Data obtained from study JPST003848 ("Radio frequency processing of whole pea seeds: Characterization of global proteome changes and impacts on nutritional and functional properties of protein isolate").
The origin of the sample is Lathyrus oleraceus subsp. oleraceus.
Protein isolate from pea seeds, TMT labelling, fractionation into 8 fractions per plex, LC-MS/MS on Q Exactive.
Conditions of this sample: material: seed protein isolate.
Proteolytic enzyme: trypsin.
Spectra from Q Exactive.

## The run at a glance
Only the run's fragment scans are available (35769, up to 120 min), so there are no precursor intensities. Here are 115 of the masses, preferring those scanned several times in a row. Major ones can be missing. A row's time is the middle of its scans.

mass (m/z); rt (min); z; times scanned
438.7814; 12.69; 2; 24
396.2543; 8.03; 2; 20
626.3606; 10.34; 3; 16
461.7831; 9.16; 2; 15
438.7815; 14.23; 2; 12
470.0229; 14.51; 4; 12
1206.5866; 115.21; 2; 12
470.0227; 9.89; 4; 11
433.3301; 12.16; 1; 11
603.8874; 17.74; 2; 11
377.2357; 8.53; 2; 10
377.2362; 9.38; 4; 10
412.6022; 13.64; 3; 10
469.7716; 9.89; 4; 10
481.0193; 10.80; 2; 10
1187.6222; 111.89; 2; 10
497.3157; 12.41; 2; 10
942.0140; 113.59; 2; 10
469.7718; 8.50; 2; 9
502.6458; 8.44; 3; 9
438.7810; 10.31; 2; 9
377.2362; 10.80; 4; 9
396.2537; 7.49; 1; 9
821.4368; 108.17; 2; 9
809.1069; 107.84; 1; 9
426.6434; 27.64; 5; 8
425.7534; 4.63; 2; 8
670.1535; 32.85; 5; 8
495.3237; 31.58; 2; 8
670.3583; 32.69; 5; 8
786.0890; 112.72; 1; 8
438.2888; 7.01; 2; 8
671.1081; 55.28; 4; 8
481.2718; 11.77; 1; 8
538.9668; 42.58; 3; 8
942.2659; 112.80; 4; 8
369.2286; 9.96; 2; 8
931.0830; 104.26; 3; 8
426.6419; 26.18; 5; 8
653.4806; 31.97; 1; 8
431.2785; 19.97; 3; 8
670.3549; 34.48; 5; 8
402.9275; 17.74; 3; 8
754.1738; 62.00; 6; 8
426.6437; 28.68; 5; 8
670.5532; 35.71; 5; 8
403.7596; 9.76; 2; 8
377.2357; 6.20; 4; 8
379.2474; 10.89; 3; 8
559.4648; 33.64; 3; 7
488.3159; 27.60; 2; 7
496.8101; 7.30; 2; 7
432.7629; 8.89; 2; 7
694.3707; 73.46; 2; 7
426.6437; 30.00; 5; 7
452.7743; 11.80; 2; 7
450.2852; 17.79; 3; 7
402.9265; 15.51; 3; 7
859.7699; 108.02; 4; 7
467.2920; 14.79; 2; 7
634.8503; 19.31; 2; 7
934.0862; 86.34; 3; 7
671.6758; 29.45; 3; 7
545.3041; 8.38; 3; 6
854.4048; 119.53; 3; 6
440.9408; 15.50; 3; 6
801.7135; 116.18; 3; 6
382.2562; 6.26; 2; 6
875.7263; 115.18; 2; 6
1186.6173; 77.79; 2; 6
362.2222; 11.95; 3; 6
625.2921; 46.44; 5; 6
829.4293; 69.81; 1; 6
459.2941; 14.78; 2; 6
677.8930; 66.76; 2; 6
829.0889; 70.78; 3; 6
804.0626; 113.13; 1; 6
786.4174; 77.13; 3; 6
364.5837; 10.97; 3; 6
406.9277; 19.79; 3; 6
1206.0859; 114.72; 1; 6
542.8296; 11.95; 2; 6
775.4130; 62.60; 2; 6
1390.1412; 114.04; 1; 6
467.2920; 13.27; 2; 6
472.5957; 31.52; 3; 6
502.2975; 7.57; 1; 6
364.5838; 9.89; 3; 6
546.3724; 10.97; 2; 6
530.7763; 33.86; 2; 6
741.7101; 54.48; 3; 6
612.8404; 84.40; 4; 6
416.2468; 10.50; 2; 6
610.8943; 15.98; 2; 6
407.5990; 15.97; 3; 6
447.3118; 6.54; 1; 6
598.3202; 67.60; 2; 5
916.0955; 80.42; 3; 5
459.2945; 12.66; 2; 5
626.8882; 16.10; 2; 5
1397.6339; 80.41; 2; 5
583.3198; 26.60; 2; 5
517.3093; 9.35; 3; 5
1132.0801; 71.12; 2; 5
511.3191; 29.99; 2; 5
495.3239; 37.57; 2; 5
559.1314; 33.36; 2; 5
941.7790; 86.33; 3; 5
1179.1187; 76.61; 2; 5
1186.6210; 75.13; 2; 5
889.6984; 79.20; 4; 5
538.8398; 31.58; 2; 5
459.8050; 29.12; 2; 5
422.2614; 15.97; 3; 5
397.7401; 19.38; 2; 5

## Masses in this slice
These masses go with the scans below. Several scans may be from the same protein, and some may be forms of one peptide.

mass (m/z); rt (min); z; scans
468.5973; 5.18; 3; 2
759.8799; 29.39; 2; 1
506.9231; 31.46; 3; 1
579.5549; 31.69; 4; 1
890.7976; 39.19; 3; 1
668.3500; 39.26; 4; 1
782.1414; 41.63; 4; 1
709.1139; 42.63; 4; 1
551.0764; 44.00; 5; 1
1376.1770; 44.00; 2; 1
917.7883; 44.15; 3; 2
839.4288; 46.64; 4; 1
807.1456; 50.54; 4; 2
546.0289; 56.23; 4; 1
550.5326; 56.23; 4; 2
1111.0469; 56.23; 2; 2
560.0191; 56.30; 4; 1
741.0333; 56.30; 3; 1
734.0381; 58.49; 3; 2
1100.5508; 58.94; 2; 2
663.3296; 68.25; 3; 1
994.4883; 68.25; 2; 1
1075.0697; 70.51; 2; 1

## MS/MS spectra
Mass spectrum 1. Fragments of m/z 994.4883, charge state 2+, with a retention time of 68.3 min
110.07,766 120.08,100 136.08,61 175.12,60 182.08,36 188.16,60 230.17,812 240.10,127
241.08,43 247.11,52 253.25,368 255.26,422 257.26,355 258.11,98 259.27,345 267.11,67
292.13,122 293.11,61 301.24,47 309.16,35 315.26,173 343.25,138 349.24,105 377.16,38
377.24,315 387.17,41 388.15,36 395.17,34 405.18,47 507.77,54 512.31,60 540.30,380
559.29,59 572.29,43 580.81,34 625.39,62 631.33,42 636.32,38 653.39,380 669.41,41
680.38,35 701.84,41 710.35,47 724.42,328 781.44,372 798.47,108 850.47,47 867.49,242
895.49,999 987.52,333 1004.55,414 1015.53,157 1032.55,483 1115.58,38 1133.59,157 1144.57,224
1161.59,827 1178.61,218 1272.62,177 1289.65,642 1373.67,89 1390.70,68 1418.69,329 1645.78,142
Peak annotations: {"y_1": 182.08, "b_1": 377.24, "b_2": 540.30, "b_3": 653.39, "b_4": 724.42, "b_5": 781.44, "b_6": 895.49, "b_7": 1032.55, "b_8": 1161.59, "b_9": 1289.65, "b_10": 1418.69, "y_2-H2O": 292.13, "y_2-NH3": 293.11, "b_7-NH3": 1015.53, "b_7-H2O^2": 507.77, "b_8-NH3": 1144.57, "b_8-H2O^2": 572.29, "b_9-NH3": 1272.62, "b_9-H2O^2": 636.32, "a_1": 349.24, "a_2": 512.31, "a_3": 625.39, "a_6": 867.49, "a_7": 1004.55, "a_8": 1133.59, "a_10": 1390.70, "internal EQ-H2O": 240.10, "internal EQ": 258.11, "internal HE": 267.11, "internal HEQ-H2O": 377.16, "internal QEF-H2O": 387.17, "internal HEQ": 395.17, "internal QEF": 405.18, "immonium H": 110.07, "immonium F": 120.08, "immonium Y": 136.08, "whole tag": 230.17}
Ranked matches:
1) (tmt)-FYLAGNHEQEFLQY	very high
Source protein: Legumin A (LEGA, P02857)

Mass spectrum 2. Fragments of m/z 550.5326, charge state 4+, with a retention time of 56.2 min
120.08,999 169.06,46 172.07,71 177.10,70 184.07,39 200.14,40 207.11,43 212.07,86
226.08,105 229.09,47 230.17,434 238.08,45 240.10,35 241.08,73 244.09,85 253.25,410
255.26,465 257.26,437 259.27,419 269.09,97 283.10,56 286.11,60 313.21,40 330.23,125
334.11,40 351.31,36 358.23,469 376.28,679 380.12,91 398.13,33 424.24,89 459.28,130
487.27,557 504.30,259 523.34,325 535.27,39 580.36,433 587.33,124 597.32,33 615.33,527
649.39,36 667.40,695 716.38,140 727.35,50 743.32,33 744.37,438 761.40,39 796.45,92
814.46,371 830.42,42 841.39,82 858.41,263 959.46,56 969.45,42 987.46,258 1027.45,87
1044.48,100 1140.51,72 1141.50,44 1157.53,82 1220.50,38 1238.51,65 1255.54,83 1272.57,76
Peak annotations: {"y_1": 376.28, "y_2": 523.34, "y_3": 580.36, "y_4": 667.40, "y_5": 814.46, "b_1": 358.23, "b_2": 487.27, "b_3": 615.33, "b_4": 744.37, "b_5": 858.41, "b_6": 987.46, "b_7": 1044.48, "b_9": 1272.57, "y_4-H2O": 649.39, "y_5-H2O": 796.45, "b_3-H2O": 597.32, "b_4-NH3": 727.35, "b_5-NH3": 841.39, "b_6-H2O": 969.45, "b_7-NH3": 1027.45, "b_8-H2O": 1140.51, "b_8-NH3": 1141.50, "b_9-NH3": 1255.54, "a_1": 330.23, "a_2": 459.28, "a_3": 587.33, "a_4": 716.38, "a_5": 830.42, "a_6": 959.46, "internal GN": 172.07, "internal EN-H2O": 226.08, "internal NN": 229.09, "internal EN": 244.09, "internal GNN": 286.11, "immonium F": 120.08, "whole tag": 230.17}
Ranked matches:
1) (tmt)-QEQENEGNNIFSGFK(tmt)	very high
Source protein: Legumin A (LEGA, P02857) (or a close relative)

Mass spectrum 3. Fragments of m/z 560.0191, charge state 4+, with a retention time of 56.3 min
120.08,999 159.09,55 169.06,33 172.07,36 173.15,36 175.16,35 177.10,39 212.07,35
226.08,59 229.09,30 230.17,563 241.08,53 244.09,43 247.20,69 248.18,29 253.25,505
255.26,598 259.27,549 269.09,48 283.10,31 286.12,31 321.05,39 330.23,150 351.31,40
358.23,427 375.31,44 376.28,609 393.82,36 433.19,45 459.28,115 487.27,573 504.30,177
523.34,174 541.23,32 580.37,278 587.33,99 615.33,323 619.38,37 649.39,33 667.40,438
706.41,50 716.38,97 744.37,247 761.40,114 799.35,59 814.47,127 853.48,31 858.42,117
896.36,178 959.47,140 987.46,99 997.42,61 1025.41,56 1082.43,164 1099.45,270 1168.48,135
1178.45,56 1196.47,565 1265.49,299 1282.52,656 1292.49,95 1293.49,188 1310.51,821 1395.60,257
Compared with scan 2, this peptide measures about 37.95 Da heavier. Shared peaks include that scan's b_3, b_4, b_5, y_1, y_2, y_3, y_4 and y_5. Moved by the same mass: scan 2's b_6 to 1025.41, b_7 to 1082.43, b_9 to 1310.51.
Peak annotations: {"y_1": 376.28, "y_2": 523.34, "y_3": 580.37, "y_4": 667.40, "y_5": 814.47, "b_1": 358.23, "b_2": 487.27, "b_3": 615.33, "b_4": 744.37, "b_5": 858.42, "b_6": 1025.41, "b_7": 1082.43, "b_8": 1196.47, "b_9": 1310.51, "y_4-H2O": 649.39, "b_8-H2O": 1178.45, "b_9-NH3": 1293.49, "a_1": 330.23, "a_2": 459.28, "a_3": 587.33, "a_4": 716.38, "a_6": 997.42, "a_8": 1168.48, "a_9": 1282.52, "internal GN": 172.07, "internal EN-H2O": 226.08, "internal NN": 229.09, "internal EN": 244.09, "internal GNN": 286.12, "immonium F": 120.08, "whole tag": 230.17}
Ranked matches:
1) (tmt)-QEQENEGNNIFSGFK(tmt) plus a calcium ion in place of two protons (+37.947 Da), site not determined	high
Source protein: Legumin A (LEGA, P02857) (or a close relative)

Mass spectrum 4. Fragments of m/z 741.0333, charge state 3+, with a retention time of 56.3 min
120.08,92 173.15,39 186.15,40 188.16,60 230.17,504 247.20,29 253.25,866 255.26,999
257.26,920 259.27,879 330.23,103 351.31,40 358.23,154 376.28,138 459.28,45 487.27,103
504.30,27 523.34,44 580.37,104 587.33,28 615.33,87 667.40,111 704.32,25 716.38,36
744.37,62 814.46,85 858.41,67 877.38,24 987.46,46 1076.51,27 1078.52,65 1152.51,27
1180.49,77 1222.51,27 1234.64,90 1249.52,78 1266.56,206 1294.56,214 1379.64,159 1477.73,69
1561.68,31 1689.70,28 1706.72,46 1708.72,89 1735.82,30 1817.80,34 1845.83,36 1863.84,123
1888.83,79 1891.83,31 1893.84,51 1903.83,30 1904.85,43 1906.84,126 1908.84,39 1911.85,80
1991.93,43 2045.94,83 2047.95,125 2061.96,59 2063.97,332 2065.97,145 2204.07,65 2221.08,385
Peak annotations: no assignments
Ranked matches: unknown

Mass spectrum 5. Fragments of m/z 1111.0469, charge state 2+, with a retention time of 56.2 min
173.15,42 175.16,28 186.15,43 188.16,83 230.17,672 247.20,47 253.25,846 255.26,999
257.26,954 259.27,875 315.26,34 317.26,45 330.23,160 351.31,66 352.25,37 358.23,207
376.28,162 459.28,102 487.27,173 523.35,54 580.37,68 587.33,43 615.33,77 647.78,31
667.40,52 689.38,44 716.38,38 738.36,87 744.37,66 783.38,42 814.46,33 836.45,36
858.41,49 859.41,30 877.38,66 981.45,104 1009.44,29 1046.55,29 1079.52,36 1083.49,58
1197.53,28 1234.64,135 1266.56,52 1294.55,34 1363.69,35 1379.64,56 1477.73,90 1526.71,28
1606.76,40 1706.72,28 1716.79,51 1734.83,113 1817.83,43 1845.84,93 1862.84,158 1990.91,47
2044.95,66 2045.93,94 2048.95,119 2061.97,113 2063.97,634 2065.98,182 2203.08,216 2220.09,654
Relative to scan 2, this peptide measures about 21.98 Da heavier. The peaks in common include scan 2's b_3, b_4, b_5, y_1, y_2, y_3, y_4 and y_5. Moved by the same mass: that scan's b_6 to 1009.44, b_9 to 1294.55.
Peak annotations: {"y_1": 376.28, "y_2": 523.35, "y_3": 580.37, "y_4": 667.40, "y_5": 814.46, "y_10": 1363.69, "y_11": 1477.73, "y_12": 1606.76, "y_13": 1734.83, "b_1": 358.23, "b_2": 487.27, "b_3": 615.33, "b_4": 744.37, "b_5": 858.41, "b_6": 1009.44, "b_9": 1294.55, "b_14": 1845.84, "y_13-NH3^2": 859.41, "a_1": 330.23, "a_2": 459.28, "a_3": 587.33, "a_4": 716.38, "a_6": 981.45, "a_9": 1266.56, "a_14": 1817.83, "whole tag": 230.17}
Ranked matches:
1) (tmt)-QEQENEGNNIFSGFK(tmt) and a sodium ion in place of a proton (+21.982 Da), position not fixed by the fragments	high
Source protein: Legumin A (LEGA, P02857) (or a close relative)

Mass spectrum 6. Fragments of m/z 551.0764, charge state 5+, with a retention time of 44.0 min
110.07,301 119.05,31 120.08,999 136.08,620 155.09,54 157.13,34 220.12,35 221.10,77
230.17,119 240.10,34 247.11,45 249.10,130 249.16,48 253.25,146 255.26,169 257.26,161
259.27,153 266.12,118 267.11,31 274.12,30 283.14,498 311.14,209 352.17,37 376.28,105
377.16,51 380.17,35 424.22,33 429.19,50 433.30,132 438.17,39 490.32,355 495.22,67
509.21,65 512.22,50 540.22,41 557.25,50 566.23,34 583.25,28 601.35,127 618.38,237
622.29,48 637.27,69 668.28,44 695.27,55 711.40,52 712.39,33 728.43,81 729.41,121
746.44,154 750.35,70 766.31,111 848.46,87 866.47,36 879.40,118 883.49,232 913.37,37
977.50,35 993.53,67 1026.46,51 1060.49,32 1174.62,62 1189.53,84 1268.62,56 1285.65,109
Peak annotations: {"y_1": 376.28, "y_2": 433.30, "y_3": 490.32, "y_4": 618.38, "y_5": 746.44, "y_6": 883.49, "y_8": 1174.62, "b_2": 311.14, "b_3": 424.22, "b_9": 1060.49, "b_10": 1189.53, "y_4-NH3": 601.35, "y_5-NH3": 729.41, "y_6-NH3": 866.47, "y_9-NH3": 1285.65, "a_2": 283.14, "internal HE-H2O": 249.10, "internal QH": 266.12, "internal HE": 267.11, "internal AGNH": 380.17, "internal YQH": 429.19, "internal GNHE": 438.17, "internal NHEQ": 509.21, "internal QYQH": 557.25, "immonium H": 110.07, "immonium F": 120.08, "immonium Y": 136.08, "whole tag": 230.17}
Ranked matches:
1) FYLAGNHEQEFLQYQHQQGGK(tmt)	very high
Source protein: Legumin A (LEGA, P02857)

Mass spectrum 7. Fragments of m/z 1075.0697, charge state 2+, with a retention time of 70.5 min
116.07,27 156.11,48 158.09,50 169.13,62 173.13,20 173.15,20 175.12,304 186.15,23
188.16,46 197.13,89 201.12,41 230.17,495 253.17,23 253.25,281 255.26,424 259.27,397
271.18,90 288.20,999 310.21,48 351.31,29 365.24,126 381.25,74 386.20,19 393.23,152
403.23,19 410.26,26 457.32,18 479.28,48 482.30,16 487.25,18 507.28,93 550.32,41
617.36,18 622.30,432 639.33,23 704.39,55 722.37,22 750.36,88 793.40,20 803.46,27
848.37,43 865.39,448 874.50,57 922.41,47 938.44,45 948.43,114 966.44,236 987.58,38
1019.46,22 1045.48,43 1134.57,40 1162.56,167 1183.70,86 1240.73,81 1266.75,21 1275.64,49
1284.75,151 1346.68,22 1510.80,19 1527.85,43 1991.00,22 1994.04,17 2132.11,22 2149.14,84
Peak annotations: {"y_1": 175.12, "y_2": 288.20, "y_3": 403.23, "y_5": 617.36, "y_6": 704.39, "y_7": 803.46, "y_8": 874.50, "y_9": 987.58, "y_11": 1183.70, "y_12": 1284.75, "y_14": 1527.85, "b_1": 393.23, "b_2": 507.28, "b_3": 622.30, "b_4": 750.36, "b_5": 865.39, "b_6": 966.44, "b_8": 1162.56, "b_9": 1275.64, "b_10": 1346.68, "y_1-NH3": 158.09, "y_2-NH3": 271.18, "y_3-NH3": 386.20, "y_4-NH3": 487.25, "y_12-H2O": 1266.75, "y_14-NH3": 1510.80, "b_5-NH3": 848.37, "b_6-H2O": 948.43, "b_7-H2O": 1045.48, "a_1": 365.24, "a_2": 479.28, "a_4": 722.37, "a_6": 938.44, "a_8": 1134.57, "parent": 2149.14, "internal PV-CO": 169.13, "internal SL-CO": 173.13, "internal PV": 197.13, "internal SL": 201.12, "internal PVI": 310.21, "internal PVIA": 381.25, "whole tag": 230.17}
Ranked matches:
1) (tmt)-YNDQDTPVIAVSLTDIR	very high
Source protein: Legumin A (LEGA, P02857) (or a close relative)

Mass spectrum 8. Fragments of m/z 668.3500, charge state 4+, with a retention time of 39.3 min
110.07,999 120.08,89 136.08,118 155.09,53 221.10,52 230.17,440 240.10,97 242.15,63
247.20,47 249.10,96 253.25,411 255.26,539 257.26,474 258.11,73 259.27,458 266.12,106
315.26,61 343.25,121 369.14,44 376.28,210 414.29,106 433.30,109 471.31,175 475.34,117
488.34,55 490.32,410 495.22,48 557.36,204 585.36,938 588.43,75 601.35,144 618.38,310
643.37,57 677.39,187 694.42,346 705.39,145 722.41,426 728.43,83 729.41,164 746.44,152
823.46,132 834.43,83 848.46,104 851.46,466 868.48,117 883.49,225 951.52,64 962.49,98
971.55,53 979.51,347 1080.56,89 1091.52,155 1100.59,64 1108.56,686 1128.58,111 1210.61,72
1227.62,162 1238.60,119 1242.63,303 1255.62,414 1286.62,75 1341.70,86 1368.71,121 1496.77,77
Relative to scan 6, this peptide measures about 80.97 Da lighter. Recurring here: that scan's y_1, y_2, y_3, y_4, y_5 and y_6. Moved by the same mass: that scan's b_3 to 343.25 (b_1 here), b_9 to 979.51 (b_7 here), b_10 to 1108.56 (b_8 here).
Peak annotations: {"y_1": 376.28, "y_2": 433.30, "y_3": 490.32, "y_4": 618.38, "y_5": 746.44, "y_6": 883.49, "b_1": 343.25, "b_2": 414.29, "b_3": 471.31, "b_4": 585.36, "b_5": 722.41, "b_6": 851.46, "b_7": 979.51, "b_8": 1108.56, "b_9": 1255.62, "b_10": 1368.71, "b_11": 1496.77, "y_4-NH3": 601.35, "y_5-NH3": 729.41, "b_5-NH3": 705.39, "b_6-NH3": 834.43, "b_7-NH3": 962.49, "b_9-NH3": 1238.60, "a_1": 315.26, "a_4": 557.36, "a_5": 694.42, "a_6": 823.46, "a_7": 951.52, "a_8": 1080.56, "internal EQ-H2O": 240.10, "internal LQ": 242.15, "internal EQ": 258.11, "internal QH": 266.12, "immonium H": 110.07, "immonium F": 120.08, "immonium Y": 136.08, "whole tag": 230.17}
Ranked matches:
1) (tmt)-LAGNHEQEFLQYQHQQGGK(tmt)	very high
Source protein: Legumin A (LEGA, P02857)

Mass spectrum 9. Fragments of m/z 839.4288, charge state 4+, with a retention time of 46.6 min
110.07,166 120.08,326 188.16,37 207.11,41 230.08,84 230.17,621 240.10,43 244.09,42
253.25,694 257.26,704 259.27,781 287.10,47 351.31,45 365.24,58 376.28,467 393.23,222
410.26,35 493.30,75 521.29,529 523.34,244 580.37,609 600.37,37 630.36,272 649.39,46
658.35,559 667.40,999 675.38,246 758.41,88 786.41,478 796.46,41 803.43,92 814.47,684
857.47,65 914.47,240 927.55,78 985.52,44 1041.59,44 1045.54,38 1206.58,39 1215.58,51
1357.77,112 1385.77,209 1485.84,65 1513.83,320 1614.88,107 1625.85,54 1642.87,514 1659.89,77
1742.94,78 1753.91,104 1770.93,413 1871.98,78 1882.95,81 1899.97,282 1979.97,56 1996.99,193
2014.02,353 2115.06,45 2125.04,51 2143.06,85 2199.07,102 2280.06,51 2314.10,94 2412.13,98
Compared with scan 2, the neutral mass is about 1155.58 Da heavier. Recurring here: that scan's y_1, y_2, y_3, y_4 and y_5. Shifted by that mass: that scan's b_1 to 1513.83 (b_9 here), b_2 to 1642.87 (b_10 here), b_3 to 1770.93 (b_11 here), b_4 to 1899.97 (b_12 here), b_5 to 2014.02 (b_13 here).
Peak annotations: {"y_1": 376.28, "y_2": 523.34, "y_3": 580.37, "y_4": 667.40, "y_5": 814.47, "y_6": 927.55, "y_7": 1041.59, "b_1": 393.23, "b_2": 521.29, "b_3": 658.35, "b_4": 786.41, "b_5": 914.47, "b_8": 1385.77, "b_9": 1513.83, "b_10": 1642.87, "b_11": 1770.93, "b_12": 1899.97, "b_13": 2014.02, "b_14": 2143.06, "y_4-H2O": 649.39, "y_5-H2O": 796.46, "b_10-NH3": 1625.85, "b_11-NH3": 1753.91, "b_12-NH3": 1882.95, "b_13-NH3": 1996.99, "b_14-H2O": 2125.04, "a_1": 365.24, "a_2": 493.30, "a_3": 630.36, "a_4": 758.41, "a_8": 1357.77, "a_9": 1485.84, "a_10": 1614.88, "a_11": 1742.94, "a_12": 1871.98, "a_14": 2115.06, "internal EN": 244.09, "internal QGGK(tmt)": 600.37, "immonium H": 110.07, "immonium F": 120.08, "whole tag": 230.17}
Ranked matches:
1) (tmt)-YQHQQGGK(tmt)QEQENEGNNIFSGFK(tmt)	high
Source protein: Legumin A (LEGA, P02857) (or a close relative)

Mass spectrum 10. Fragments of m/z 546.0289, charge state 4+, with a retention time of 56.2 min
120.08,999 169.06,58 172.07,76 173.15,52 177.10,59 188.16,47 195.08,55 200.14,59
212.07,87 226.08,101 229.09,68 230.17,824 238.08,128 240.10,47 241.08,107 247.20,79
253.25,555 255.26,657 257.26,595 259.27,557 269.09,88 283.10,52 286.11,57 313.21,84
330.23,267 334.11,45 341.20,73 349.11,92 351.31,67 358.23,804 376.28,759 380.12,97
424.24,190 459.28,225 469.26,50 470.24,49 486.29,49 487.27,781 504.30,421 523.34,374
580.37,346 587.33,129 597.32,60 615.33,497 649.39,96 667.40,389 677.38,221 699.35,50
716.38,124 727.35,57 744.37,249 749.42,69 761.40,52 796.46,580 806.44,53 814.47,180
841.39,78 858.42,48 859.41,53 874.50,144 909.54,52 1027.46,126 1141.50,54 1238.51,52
Peak annotations: no assignments
Ranked matches: unassigned

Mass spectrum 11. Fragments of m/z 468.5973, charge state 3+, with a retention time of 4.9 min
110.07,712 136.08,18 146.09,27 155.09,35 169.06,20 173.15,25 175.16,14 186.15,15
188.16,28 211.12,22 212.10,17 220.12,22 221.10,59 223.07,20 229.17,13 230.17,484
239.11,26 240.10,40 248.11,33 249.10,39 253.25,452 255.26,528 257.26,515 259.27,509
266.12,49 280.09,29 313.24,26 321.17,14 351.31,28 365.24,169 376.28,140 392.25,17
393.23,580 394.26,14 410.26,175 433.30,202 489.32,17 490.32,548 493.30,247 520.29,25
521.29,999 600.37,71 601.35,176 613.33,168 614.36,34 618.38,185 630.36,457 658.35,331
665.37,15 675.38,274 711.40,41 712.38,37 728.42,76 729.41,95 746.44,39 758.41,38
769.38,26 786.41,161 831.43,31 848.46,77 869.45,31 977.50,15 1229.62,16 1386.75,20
Against scan 8, this peptide measures about 1266.60 Da lighter. The peaks in common include that scan's y_1, y_2, y_3, y_4 and y_5.
Peak annotations: {"y_1": 376.28, "y_2": 433.30, "y_3": 490.32, "y_4": 618.38, "y_5": 746.44, "b_1": 393.23, "b_2": 521.29, "b_3": 658.35, "b_4": 786.41, "y_4-H2O": 600.37, "y_4-NH3": 601.35, "y_5-NH3": 729.41, "b_3-NH3^2": 321.17, "b_4-NH3": 769.38, "a_1": 365.24, "a_2": 493.30, "a_3": 630.36, "a_4": 758.41, "internal QH": 266.12, "immonium H": 110.07, "immonium Y": 136.08, "whole tag": 230.17}
Ranked matches:
1) (tmt)-YQHQQGGK(tmt)	very high
Source protein: Legumin A (LEGA, P02857) (or a close relative)

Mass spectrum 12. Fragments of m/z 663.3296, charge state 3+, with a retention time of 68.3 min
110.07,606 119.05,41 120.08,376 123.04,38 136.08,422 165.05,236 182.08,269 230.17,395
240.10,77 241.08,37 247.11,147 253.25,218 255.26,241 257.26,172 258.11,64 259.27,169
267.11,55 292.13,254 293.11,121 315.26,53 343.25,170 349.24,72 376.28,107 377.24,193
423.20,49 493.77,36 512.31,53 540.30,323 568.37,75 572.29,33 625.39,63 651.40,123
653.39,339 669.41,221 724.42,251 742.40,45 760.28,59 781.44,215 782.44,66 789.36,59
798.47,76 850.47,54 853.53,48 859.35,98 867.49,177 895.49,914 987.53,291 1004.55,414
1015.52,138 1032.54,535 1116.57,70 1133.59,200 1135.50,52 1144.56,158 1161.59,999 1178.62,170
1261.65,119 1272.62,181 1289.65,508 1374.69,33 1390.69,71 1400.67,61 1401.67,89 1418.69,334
The same neutral mass as scan 1, at another charge and at about the same time. Shared peaks include scan 1's b_4, b_5, b_6, b_7, b_8, b_9, b_10 and y_1.
Peak annotations: {"y_1": 182.08, "b_1": 377.24, "b_2": 540.30, "b_3": 653.39, "b_4": 724.42, "b_5": 781.44, "b_6": 895.49, "b_7": 1032.54, "b_8": 1161.59, "b_9": 1289.65, "b_10": 1418.69, "y_2-H2O": 292.13, "y_2-NH3": 293.11, "b_7-NH3": 1015.52, "b_8-NH3": 1144.56, "b_8-H2O^2": 572.29, "b_9-NH3": 1272.62, "b_10-NH3": 1401.67, "a_1": 349.24, "a_2": 512.31, "a_3": 625.39, "a_6": 867.49, "a_7": 1004.55, "a_8": 1133.59, "a_9": 1261.65, "a_10": 1390.69, "internal EQ-H2O": 240.10, "internal EQ": 258.11, "internal HE": 267.11, "immonium H": 110.07, "immonium F": 120.08, "immonium Y": 136.08, "whole tag": 230.17}
Ranked matches:
1) (tmt)-FYLAGNHEQEFLQY	very high
Source protein: Legumin A (LEGA, P02857)

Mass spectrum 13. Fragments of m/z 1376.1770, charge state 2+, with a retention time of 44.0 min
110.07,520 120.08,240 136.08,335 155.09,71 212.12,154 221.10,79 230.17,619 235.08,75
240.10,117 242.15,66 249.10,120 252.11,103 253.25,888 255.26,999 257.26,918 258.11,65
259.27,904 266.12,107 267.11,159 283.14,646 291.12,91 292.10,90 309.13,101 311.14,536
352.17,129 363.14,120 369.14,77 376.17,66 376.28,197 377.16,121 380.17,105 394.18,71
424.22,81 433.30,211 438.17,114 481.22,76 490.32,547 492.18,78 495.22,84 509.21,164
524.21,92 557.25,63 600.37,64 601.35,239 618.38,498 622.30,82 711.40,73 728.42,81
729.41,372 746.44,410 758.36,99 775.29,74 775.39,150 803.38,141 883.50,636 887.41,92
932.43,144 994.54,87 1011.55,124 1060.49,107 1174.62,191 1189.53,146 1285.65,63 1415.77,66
The same neutral mass as scan 6, at another charge and at about the same time. Shared peaks include that scan's b_10, y_1, y_2, y_3, y_4, y_5, y_6 and y_8.
Peak annotations: {"y_1": 376.28, "y_2": 433.30, "y_3": 490.32, "y_4": 618.38, "y_5": 746.44, "y_6": 883.50, "y_7": 1011.55, "y_8": 1174.62, "y_10": 1415.77, "b_2": 311.14, "b_3": 424.22, "b_7": 803.38, "b_8": 932.43, "b_9": 1060.49, "b_10": 1189.53, "y_4-H2O": 600.37, "y_4-NH3": 601.35, "y_5-NH3": 729.41, "y_7-NH3": 994.54, "y_9-NH3": 1285.65, "a_2": 283.14, "a_7": 775.39, "internal EQ-H2O": 240.10, "internal LQ": 242.15, "internal HE-H2O": 249.10, "internal NH": 252.11, "internal EQ": 258.11, "internal QH": 266.12, "internal HE": 267.11, "internal GNH": 309.13, "internal AGNH": 380.17, "internal QHQ": 394.18, "internal GNHE": 438.17, "internal NHEQ": 509.21, "internal HEQE": 524.21, "internal QYQH": 557.25, "immonium H": 110.07, "immonium F": 120.08, "immonium Y": 136.08, "whole tag": 230.17}
Ranked matches:
1) FYLAGNHEQEFLQYQHQQGGK(tmt)	very high
Source protein: Legumin A (LEGA, P02857)

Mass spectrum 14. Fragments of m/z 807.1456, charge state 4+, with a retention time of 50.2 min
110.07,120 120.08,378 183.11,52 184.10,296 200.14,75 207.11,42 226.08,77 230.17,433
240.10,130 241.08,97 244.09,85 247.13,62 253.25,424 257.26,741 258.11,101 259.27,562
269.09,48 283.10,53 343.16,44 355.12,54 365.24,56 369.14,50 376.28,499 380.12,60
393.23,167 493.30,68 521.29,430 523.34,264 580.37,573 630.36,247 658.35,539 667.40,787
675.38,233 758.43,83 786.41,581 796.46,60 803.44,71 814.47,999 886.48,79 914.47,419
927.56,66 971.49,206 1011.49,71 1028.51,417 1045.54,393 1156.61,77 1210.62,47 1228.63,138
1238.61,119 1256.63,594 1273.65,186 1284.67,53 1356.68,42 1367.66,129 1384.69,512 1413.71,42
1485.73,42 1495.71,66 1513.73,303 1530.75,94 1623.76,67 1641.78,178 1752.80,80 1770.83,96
Against scan 9, this peptide measures about 129.13 Da lighter. Shared peaks include that scan's b_4, b_5, y_1, y_2, y_3, y_4, y_5 and y_6. Moved by the same mass: that scan's b_8 to 1256.63, b_9 to 1384.69, b_10 to 1513.73, b_11 to 1641.78, b_12 to 1770.83.
Peak annotations: {"y_1": 376.28, "y_2": 523.34, "y_3": 580.37, "y_4": 667.40, "y_5": 814.47, "y_6": 927.56, "b_1": 393.23, "b_2": 521.29, "b_3": 658.35, "b_4": 786.41, "b_5": 914.47, "b_6": 971.49, "b_7": 1028.51, "b_8": 1256.63, "b_9": 1384.69, "b_10": 1513.73, "b_11": 1641.78, "b_12": 1770.83, "y_5-H2O": 796.46, "b_7-NH3": 1011.49, "b_8-H2O": 1238.61, "b_9-NH3": 1367.66, "b_10-H2O": 1495.71, "b_11-H2O": 1623.76, "b_12-H2O": 1752.80, "a_1": 365.24, "a_2": 493.30, "a_3": 630.36, "a_5": 886.48, "a_8": 1228.63, "a_9": 1356.68, "a_10": 1485.73, "internal EN-H2O": 226.08, "internal QE-H2O": 240.10, "internal EN": 244.09, "internal QE": 258.11, "internal GGK(succ)": 343.16, "immonium H": 110.07, "immonium F": 120.08, "whole tag": 230.17}
Ranked matches:
1) (tmt)-YQHQQGGK(succ)QEQENEGNNIFSGFK(tmt)	high
Source protein: Legumin A (LEGA, P02857) (or a close relative)

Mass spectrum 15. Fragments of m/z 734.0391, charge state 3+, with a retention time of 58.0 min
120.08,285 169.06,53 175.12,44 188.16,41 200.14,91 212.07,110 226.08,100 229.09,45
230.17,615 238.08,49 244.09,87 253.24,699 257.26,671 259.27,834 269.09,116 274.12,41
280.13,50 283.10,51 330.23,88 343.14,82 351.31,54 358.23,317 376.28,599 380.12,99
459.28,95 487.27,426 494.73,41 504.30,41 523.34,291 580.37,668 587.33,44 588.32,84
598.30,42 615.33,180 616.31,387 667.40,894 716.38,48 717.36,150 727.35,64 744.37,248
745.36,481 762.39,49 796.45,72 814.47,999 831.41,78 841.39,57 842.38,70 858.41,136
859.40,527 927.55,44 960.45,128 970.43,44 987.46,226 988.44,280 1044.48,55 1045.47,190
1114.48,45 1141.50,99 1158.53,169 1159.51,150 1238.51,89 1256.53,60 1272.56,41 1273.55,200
Relative to scan 2, this peptide measures about 0.99 Da heavier. The peaks in common include that scan's b_2, b_3, b_4, y_1, y_2, y_3, y_4 and y_5. Moved by the same mass: scan 2's b_5 to 859.40, b_6 to 988.44, b_7 to 1045.47, b_9 to 1273.55.
Peak annotations: {"y_1": 376.28, "y_2": 523.34, "y_3": 580.37, "y_4": 667.40, "y_5": 814.47, "y_6": 927.55, "b_1": 358.23, "b_2": 487.27, "b_3": 615.33, "b_4": 744.37, "b_5": 859.40, "b_6": 988.44, "b_7": 1045.47, "b_8": 1159.51, "b_9": 1273.55, "y_5-H2O": 796.45, "b_3-NH3": 598.30, "b_4-NH3": 727.35, "b_5-H2O": 841.39, "b_5-NH3": 842.38, "b_6-H2O": 970.43, "b_8-H2O": 1141.50, "b_9-NH3": 1256.53, "a_1": 330.23, "a_2": 459.28, "a_3": 587.33, "a_4": 716.38, "a_5": 831.41, "a_6": 960.45, "internal NN": 229.09, "immonium F": 120.08, "whole tag": 230.17}
Ranked matches:
1) (tmt)-QEQEN(deam)EGNNIFSGFK(tmt)	moderate
2) (tmt)-QEQ(deam)ENEGNNIFSGFK(tmt)	very low
Positional isomers that this scan does not fully resolve.
Source protein: Legumin A (LEGA, P02857) (or a close relative)

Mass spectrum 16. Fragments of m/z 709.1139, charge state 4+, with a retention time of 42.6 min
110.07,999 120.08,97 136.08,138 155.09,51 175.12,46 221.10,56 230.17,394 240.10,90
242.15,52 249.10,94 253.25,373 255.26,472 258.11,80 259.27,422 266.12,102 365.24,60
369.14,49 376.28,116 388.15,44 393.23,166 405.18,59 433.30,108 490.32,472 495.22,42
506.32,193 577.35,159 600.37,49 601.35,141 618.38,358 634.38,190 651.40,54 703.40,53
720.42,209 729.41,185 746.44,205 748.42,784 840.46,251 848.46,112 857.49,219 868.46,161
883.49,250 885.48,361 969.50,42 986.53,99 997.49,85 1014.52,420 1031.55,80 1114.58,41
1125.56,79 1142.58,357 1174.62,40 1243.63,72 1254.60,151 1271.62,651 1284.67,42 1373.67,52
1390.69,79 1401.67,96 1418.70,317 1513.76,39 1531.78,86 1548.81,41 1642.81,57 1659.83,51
Against scan 6, this peptide measures about 82.08 Da heavier. Shared peaks include that scan's y_1, y_2, y_3, y_4, y_5, y_6 and y_8. Moved by the same mass: that scan's b_9 to 1142.58 (b_8 here), b_10 to 1271.62 (b_9 here).
Peak annotations: {"y_1": 376.28, "y_2": 433.30, "y_3": 490.32, "y_4": 618.38, "y_5": 746.44, "y_6": 883.49, "y_8": 1174.62, "b_1": 393.23, "b_2": 506.32, "b_3": 577.35, "b_4": 634.38, "b_5": 748.42, "b_6": 885.48, "b_7": 1014.52, "b_8": 1142.58, "b_9": 1271.62, "b_10": 1418.70, "b_11": 1531.78, "b_12": 1659.83, "y_4-H2O": 600.37, "y_4-NH3": 601.35, "y_5-NH3": 729.41, "b_6-NH3": 868.46, "b_7-NH3": 997.49, "b_8-NH3": 1125.56, "b_9-NH3": 1254.60, "b_10-NH3": 1401.67, "b_11-H2O": 1513.76, "b_12-NH3": 1642.81, "a_1": 365.24, "a_5": 720.42, "a_6": 857.49, "a_8": 1114.58, "a_9": 1243.63, "a_10": 1390.69, "internal EQ-H2O": 240.10, "internal LQ": 242.15, "internal EQ": 258.11, "internal QH": 266.12, "internal QEF": 405.18, "immonium H": 110.07, "immonium F": 120.08, "immonium Y": 136.08, "whole tag": 230.17}
Ranked matches:
1) (tmt)-YLAGNHEQEFLQYQHQQGGK(tmt)	very high
Source protein: Legumin A (LEGA, P02857)

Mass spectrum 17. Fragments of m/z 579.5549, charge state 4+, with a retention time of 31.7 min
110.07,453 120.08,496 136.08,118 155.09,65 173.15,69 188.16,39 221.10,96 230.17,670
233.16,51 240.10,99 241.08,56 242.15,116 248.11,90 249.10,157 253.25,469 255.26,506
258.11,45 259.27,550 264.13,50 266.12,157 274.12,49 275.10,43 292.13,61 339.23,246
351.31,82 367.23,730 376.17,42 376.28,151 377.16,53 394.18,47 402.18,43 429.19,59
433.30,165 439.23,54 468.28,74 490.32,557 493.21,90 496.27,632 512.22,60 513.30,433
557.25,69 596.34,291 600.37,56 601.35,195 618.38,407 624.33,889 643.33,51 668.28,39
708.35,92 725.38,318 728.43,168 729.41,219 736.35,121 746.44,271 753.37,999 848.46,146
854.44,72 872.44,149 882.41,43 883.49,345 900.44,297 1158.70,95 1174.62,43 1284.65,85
Relative to scan 8, the neutral mass is about 355.18 Da lighter. The peaks in common include scan 8's y_1, y_2, y_3, y_4, y_5 and y_6. Moved by the same mass: that scan's b_5 to 367.23 (b_1 here), b_6 to 496.27 (b_2 here), b_7 to 624.33 (b_3 here), b_8 to 753.37 (b_4 here), b_9 to 900.44 (b_5 here).
Peak annotations: {"y_1": 376.28, "y_2": 433.30, "y_3": 490.32, "y_4": 618.38, "y_5": 746.44, "y_6": 883.49, "y_8": 1174.62, "b_1": 367.23, "b_2": 496.27, "b_3": 624.33, "b_4": 753.37, "b_5": 900.44, "y_4-H2O": 600.37, "y_4-NH3": 601.35, "y_5-NH3": 729.41, "y_9-NH3^2": 643.33, "b_4-NH3": 736.35, "a_1": 339.23, "a_2": 468.28, "a_3": 596.34, "a_4": 725.38, "a_5": 872.44, "internal EQ-H2O": 240.10, "internal LQ": 242.15, "internal EQ": 258.11, "internal QY-CO": 264.13, "internal QH": 266.12, "internal QY": 292.13, "internal QHQ": 394.18, "internal YQH": 429.19, "internal QYQH": 557.25, "immonium H": 110.07, "immonium F": 120.08, "immonium Y": 136.08, "whole tag": 230.17}
Ranked matches:
1) (tmt)-HEQEFLQYQHQQGGK(tmt)	very high
Source protein: Legumin A (LEGA, P02857)

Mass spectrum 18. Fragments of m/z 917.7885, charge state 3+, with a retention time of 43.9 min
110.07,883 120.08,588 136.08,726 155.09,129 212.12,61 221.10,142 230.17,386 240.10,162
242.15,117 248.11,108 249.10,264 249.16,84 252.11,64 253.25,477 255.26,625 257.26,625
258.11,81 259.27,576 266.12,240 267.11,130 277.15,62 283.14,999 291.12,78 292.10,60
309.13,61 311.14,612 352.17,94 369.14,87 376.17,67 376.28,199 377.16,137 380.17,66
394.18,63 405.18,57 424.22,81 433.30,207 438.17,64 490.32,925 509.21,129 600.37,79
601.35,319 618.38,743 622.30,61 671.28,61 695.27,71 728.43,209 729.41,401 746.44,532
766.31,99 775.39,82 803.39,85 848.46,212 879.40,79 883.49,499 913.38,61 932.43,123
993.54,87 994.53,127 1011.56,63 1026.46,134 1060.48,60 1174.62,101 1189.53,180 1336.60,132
Same neutral mass as scan 6, in a different charge state and at about the same time. The peaks in common include scan 6's b_10, y_1, y_2, y_3, y_4, y_5, y_6 and y_8.
Peak annotations: {"y_1": 376.28, "y_2": 433.30, "y_3": 490.32, "y_4": 618.38, "y_5": 746.44, "y_6": 883.49, "y_7": 1011.56, "y_8": 1174.62, "b_2": 311.14, "b_3": 424.22, "b_7": 803.39, "b_8": 932.43, "b_9": 1060.48, "b_10": 1189.53, "b_11": 1336.60, "y_4-H2O": 600.37, "y_4-NH3": 601.35, "y_5-NH3": 729.41, "y_7-NH3": 994.53, "a_2": 283.14, "a_7": 775.39, "internal EQ-H2O": 240.10, "internal LQ": 242.15, "internal HE-H2O": 249.10, "internal YL-CO": 249.16, "internal NH": 252.11, "internal EQ": 258.11, "internal QH": 266.12, "internal HE": 267.11, "internal YL": 277.15, "internal GNH": 309.13, "internal AGNH": 380.17, "internal QHQ": 394.18, "internal QEF": 405.18, "internal GNHE": 438.17, "internal NHEQ": 509.21, "immonium H": 110.07, "immonium F": 120.08, "immonium Y": 136.08, "whole tag": 230.17}
Ranked matches:
1) FYLAGNHEQEFLQYQHQQGGK(tmt)	very high
Source protein: Legumin A (LEGA, P02857)

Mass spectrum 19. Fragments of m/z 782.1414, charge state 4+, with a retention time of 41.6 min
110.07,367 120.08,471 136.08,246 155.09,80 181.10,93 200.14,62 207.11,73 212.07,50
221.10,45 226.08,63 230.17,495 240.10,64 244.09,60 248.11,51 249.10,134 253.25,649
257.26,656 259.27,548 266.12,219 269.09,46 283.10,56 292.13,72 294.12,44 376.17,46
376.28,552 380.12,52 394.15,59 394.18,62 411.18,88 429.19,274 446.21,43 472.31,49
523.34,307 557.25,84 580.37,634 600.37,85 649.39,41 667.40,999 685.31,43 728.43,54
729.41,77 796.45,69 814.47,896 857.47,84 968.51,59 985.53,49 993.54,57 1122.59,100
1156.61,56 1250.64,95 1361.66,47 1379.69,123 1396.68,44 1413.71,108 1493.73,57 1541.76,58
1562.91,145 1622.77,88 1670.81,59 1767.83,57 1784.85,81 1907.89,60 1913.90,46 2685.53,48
Against scan 9, the neutral mass is about 229.15 Da lighter. Shared peaks include scan 9's y_1, y_2, y_3, y_4 and y_5. Moved by the same mass: that scan's b_4 to 557.25, b_5 to 685.31, b_8 to 1156.61, b_10 to 1413.71, b_11 to 1541.76.
Peak annotations: {"y_1": 376.28, "y_2": 523.34, "y_3": 580.37, "y_4": 667.40, "y_5": 814.47, "b_2": 292.13, "b_3": 429.19, "b_4": 557.25, "b_5": 685.31, "b_8": 1156.61, "b_10": 1413.71, "b_11": 1541.76, "b_12": 1670.81, "b_13": 1784.85, "b_14": 1913.90, "y_4-H2O": 649.39, "y_5-H2O": 796.45, "b_3-H2O": 411.18, "b_10-NH3": 1396.68, "b_13-NH3": 1767.83, "internal EN-H2O": 226.08, "internal EN": 244.09, "internal QH": 266.12, "internal QHQ": 394.18, "internal GGK(tmt)": 472.31, "internal QGGK(tmt)": 600.37, "immonium H": 110.07, "immonium F": 120.08, "immonium Y": 136.08, "whole tag": 230.17}
Ranked matches:
1) YQHQQGGK(tmt)QEQENEGNNIFSGFK(tmt)	very high
Source protein: Legumin A (LEGA, P02857) (or a close relative)

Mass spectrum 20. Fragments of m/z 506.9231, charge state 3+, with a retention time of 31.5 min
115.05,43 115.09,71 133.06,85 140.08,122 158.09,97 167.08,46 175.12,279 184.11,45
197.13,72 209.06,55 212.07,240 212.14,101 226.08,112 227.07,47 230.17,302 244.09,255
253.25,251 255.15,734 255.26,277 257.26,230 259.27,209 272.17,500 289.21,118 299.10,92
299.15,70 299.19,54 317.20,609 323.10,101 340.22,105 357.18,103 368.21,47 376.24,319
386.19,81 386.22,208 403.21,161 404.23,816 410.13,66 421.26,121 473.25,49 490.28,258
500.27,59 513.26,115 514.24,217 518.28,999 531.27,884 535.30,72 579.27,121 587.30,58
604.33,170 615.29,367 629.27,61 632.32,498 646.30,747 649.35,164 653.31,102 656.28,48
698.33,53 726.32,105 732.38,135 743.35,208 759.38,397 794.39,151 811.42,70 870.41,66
Peak annotations: {"y_1": 175.12, "y_2": 272.17, "y_3": 403.21, "y_4": 531.27, "y_5": 646.30, "y_6": 759.38, "b_1": 317.20, "b_2": 404.23, "b_3": 518.28, "b_4": 632.32, "y_1-NH3": 158.09, "y_2-NH3": 255.15, "y_3-NH3": 386.19, "y_4-H2O": 513.26, "y_4-NH3": 514.24, "y_5-NH3": 629.27, "y_7-NH3": 870.41, "b_2-H2O": 386.22, "b_3-H2O": 500.27, "b_4-NH3": 615.29, "b_5-NH3": 743.35, "a_1": 289.21, "a_2": 376.24, "a_3": 490.28, "a_4": 604.33, "internal DQ": 244.09, "internal QLD": 357.18, "whole tag": 230.17}
Ranked matches:
1) (tmt)-SSNNQLDQMPR	very high
Source protein: Legumin A (LEGA, P02857) (or a close relative)

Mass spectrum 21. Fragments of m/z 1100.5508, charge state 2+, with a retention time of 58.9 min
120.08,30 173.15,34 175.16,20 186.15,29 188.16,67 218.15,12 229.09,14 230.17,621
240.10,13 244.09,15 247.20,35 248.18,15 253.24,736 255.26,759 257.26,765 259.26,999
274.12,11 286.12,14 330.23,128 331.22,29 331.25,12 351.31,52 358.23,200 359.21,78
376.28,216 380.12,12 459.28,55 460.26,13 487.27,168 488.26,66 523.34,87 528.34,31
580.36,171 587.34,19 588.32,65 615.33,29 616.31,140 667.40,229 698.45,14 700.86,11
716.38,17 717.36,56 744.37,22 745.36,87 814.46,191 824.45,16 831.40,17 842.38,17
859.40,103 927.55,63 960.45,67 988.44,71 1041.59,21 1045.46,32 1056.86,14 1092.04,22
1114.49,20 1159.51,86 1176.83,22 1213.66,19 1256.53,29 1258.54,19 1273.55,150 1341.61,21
Against scan 2, the neutral mass is about 0.99 Da heavier. The peaks in common include scan 2's b_1, b_2, y_1, y_2, y_3, y_4 and y_5. Moved by the same mass: scan 2's b_3 to 616.31, b_4 to 745.36, b_5 to 859.40, b_6 to 988.44, b_7 to 1045.46.
Peak annotations: {"y_1": 376.28, "y_2": 523.34, "y_3": 580.36, "y_4": 667.40, "y_5": 814.46, "y_6": 927.55, "y_7": 1041.59, "b_1": 358.23, "b_2": 487.27, "b_3": 616.31, "b_4": 745.36, "b_5": 859.40, "b_6": 988.44, "b_7": 1045.46, "b_8": 1159.51, "b_9": 1273.55, "b_5-NH3": 842.38, "b_9-NH3": 1256.53, "a_1": 330.23, "a_2": 459.28, "a_3": 588.32, "a_4": 717.36, "a_5": 831.40, "a_6": 960.45, "parent-NH3^2": 1092.04, "internal GNN": 286.12, "immonium F": 120.08, "whole tag": 230.17}
Ranked matches:
1) (tmt)-QEQ(deam)ENEGNNIFSGFK(tmt)	low
2) (tmt)-Q(deam)EQENEGNNIFSGFK(tmt)	very low
3) (tmt)-QEQEN(deam)EGNNIFSGFK(tmt)	very low
Positional isomers that this scan does not fully resolve.
Source protein: Legumin A (LEGA, P02857) (or a close relative)

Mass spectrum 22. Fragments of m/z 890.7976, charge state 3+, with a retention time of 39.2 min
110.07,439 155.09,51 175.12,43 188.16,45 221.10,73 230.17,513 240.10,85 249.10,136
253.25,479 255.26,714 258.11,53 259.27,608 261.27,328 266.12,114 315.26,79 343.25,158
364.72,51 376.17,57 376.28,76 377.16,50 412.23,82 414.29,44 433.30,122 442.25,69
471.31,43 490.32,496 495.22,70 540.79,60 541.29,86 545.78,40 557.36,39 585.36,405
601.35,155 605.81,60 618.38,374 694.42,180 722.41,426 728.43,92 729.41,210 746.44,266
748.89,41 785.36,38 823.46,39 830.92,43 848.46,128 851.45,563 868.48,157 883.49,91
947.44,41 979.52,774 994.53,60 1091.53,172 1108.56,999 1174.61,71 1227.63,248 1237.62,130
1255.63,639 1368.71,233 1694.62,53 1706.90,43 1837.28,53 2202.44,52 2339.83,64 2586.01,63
Same neutral mass as scan 8, in a different charge state and at about the same time. The peaks in common include that scan's b_9, b_10, y_1, y_2, y_3, y_4, y_5 and y_6.
Peak annotations: {"y_1": 376.28, "y_2": 433.30, "y_3": 490.32, "y_4": 618.38, "y_5": 746.44, "y_6": 883.49, "y_6^2": 442.25, "y_8": 1174.61, "b_1": 343.25, "b_2": 414.29, "b_3": 471.31, "b_4": 585.36, "b_5": 722.41, "b_6": 851.45, "b_7": 979.52, "b_8": 1108.56, "b_9": 1255.63, "b_10": 1368.71, "b_11^2": 748.89, "y_4-NH3": 601.35, "y_5-NH3": 729.41, "y_7-NH3": 994.53, "b_8-NH3": 1091.53, "b_8-H2O^2": 545.78, "b_9-H2O": 1237.62, "a_1": 315.26, "a_4": 557.36, "a_5": 694.42, "a_6": 823.46, "a_9": 1227.63, "internal EQ-H2O": 240.10, "internal EQ": 258.11, "internal QH": 266.12, "immonium H": 110.07, "whole tag": 230.17}
Ranked matches:
1) (tmt)-LAGNHEQEFLQYQHQQGGK(tmt)	very high
Source protein: Legumin A (LEGA, P02857)

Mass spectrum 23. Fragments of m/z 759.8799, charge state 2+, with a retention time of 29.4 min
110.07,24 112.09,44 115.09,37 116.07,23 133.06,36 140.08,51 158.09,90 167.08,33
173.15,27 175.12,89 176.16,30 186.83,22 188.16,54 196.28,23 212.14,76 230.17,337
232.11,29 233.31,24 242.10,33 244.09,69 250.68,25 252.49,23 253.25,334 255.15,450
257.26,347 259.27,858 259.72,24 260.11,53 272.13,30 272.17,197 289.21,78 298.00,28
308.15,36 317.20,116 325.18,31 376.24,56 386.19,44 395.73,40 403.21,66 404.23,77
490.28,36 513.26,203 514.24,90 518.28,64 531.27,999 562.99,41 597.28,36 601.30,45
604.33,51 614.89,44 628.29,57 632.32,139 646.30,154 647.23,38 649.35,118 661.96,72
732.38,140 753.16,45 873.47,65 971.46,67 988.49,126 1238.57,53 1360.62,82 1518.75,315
The same neutral mass as scan 20, at another charge, but 2 min earlier. Shared peaks include that scan's b_2, b_3, b_4, y_1, y_2, y_3, y_4 and y_5.
Peak annotations: {"y_1": 175.12, "y_2": 272.17, "y_3": 403.21, "y_4": 531.27, "y_5": 646.30, "b_1": 317.20, "b_2": 404.23, "b_3": 518.28, "b_4": 632.32, "b_6": 873.47, "b_7": 988.49, "y_1-NH3": 158.09, "y_2-NH3": 255.15, "y_3-NH3": 386.19, "y_4-H2O": 513.26, "y_4-NH3": 514.24, "y_5-H2O": 628.29, "b_7-NH3": 971.46, "a_1": 289.21, "a_2": 376.24, "a_3": 490.28, "a_4": 604.33, "parent": 1518.75, "internal QM-CO": 232.11, "internal DQ": 244.09, "internal QM": 260.11, "immonium R-NH3": 112.09, "whole tag": 230.17}
Ranked matches:
1) (tmt)-SSNNQLDQMPR	very high
Source protein: Legumin A (LEGA, P02857) (or a close relative)

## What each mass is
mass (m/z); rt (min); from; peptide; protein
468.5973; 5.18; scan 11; (tmt)-YQHQQGGK(tmt); LEGA (or a close relative)
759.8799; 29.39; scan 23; (tmt)-SSNNQLDQMPR; LEGA (or a close relative)
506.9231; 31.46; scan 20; (tmt)-SSNNQLDQMPR; LEGA (or a close relative)
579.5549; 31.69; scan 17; (tmt)-HEQEFLQYQHQQGGK(tmt); LEGA
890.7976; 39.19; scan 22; (tmt)-LAGNHEQEFLQYQHQQGGK(tmt); LEGA
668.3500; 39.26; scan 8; (tmt)-LAGNHEQEFLQYQHQQGGK(tmt); LEGA
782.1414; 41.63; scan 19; YQHQQGGK(tmt)QEQENEGNNIFSGFK(tmt); LEGA (or a close relative)
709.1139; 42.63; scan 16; (tmt)-YLAGNHEQEFLQYQHQQGGK(tmt); LEGA
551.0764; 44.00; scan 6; FYLAGNHEQEFLQYQHQQGGK(tmt); LEGA
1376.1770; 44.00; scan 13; FYLAGNHEQEFLQYQHQQGGK(tmt); LEGA
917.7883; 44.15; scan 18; FYLAGNHEQEFLQYQHQQGGK(tmt); LEGA
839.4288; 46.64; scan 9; (tmt)-YQHQQGGK(tmt)QEQENEGNNIFSGFK(tmt); LEGA (or a close relative)
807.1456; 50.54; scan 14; (tmt)-YQHQQGGK(succ)QEQENEGNNIFSGFK(tmt); LEGA (or a close relative)
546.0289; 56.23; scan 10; unassigned; -
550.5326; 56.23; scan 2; (tmt)-QEQENEGNNIFSGFK(tmt); LEGA (or a close relative)
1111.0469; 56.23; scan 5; (tmt)-QEQENEGNNIFSGFK(tmt) and a sodium ion in place of a proton (+21.982 Da), position not fixed by the fragments; LEGA (or a close relative)
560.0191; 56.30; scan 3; (tmt)-QEQENEGNNIFSGFK(tmt) and a calcium ion in place of two protons (+37.947 Da), position not fixed by the fragments; LEGA (or a close relative)
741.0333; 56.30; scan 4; unassigned; -
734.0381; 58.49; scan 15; (tmt)-QEQEN(deam)EGNNIFSGFK(tmt) (site uncertain); LEGA (or a close relative)
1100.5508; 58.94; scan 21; (tmt)-QEQ(deam)ENEGNNIFSGFK(tmt) (site uncertain); LEGA (or a close relative)
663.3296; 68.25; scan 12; (tmt)-FYLAGNHEQEFLQY; LEGA
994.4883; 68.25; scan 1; (tmt)-FYLAGNHEQEFLQY; LEGA
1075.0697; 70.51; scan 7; (tmt)-YNDQDTPVIAVSLTDIR; LEGA (or a close relative)

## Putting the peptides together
- Scans 1, 2, 3, 5, 6, 7, 8, 9, 11, 12, 13, 14, 15, 16, 17, 18, 19, 20, 21, 22 and 23: 10 peptides of Legumin A (LEGA, P02857). These scans cover residues 152-179 and 181-216 of its 517 residues. 5 of the peptides could also come from a close relative.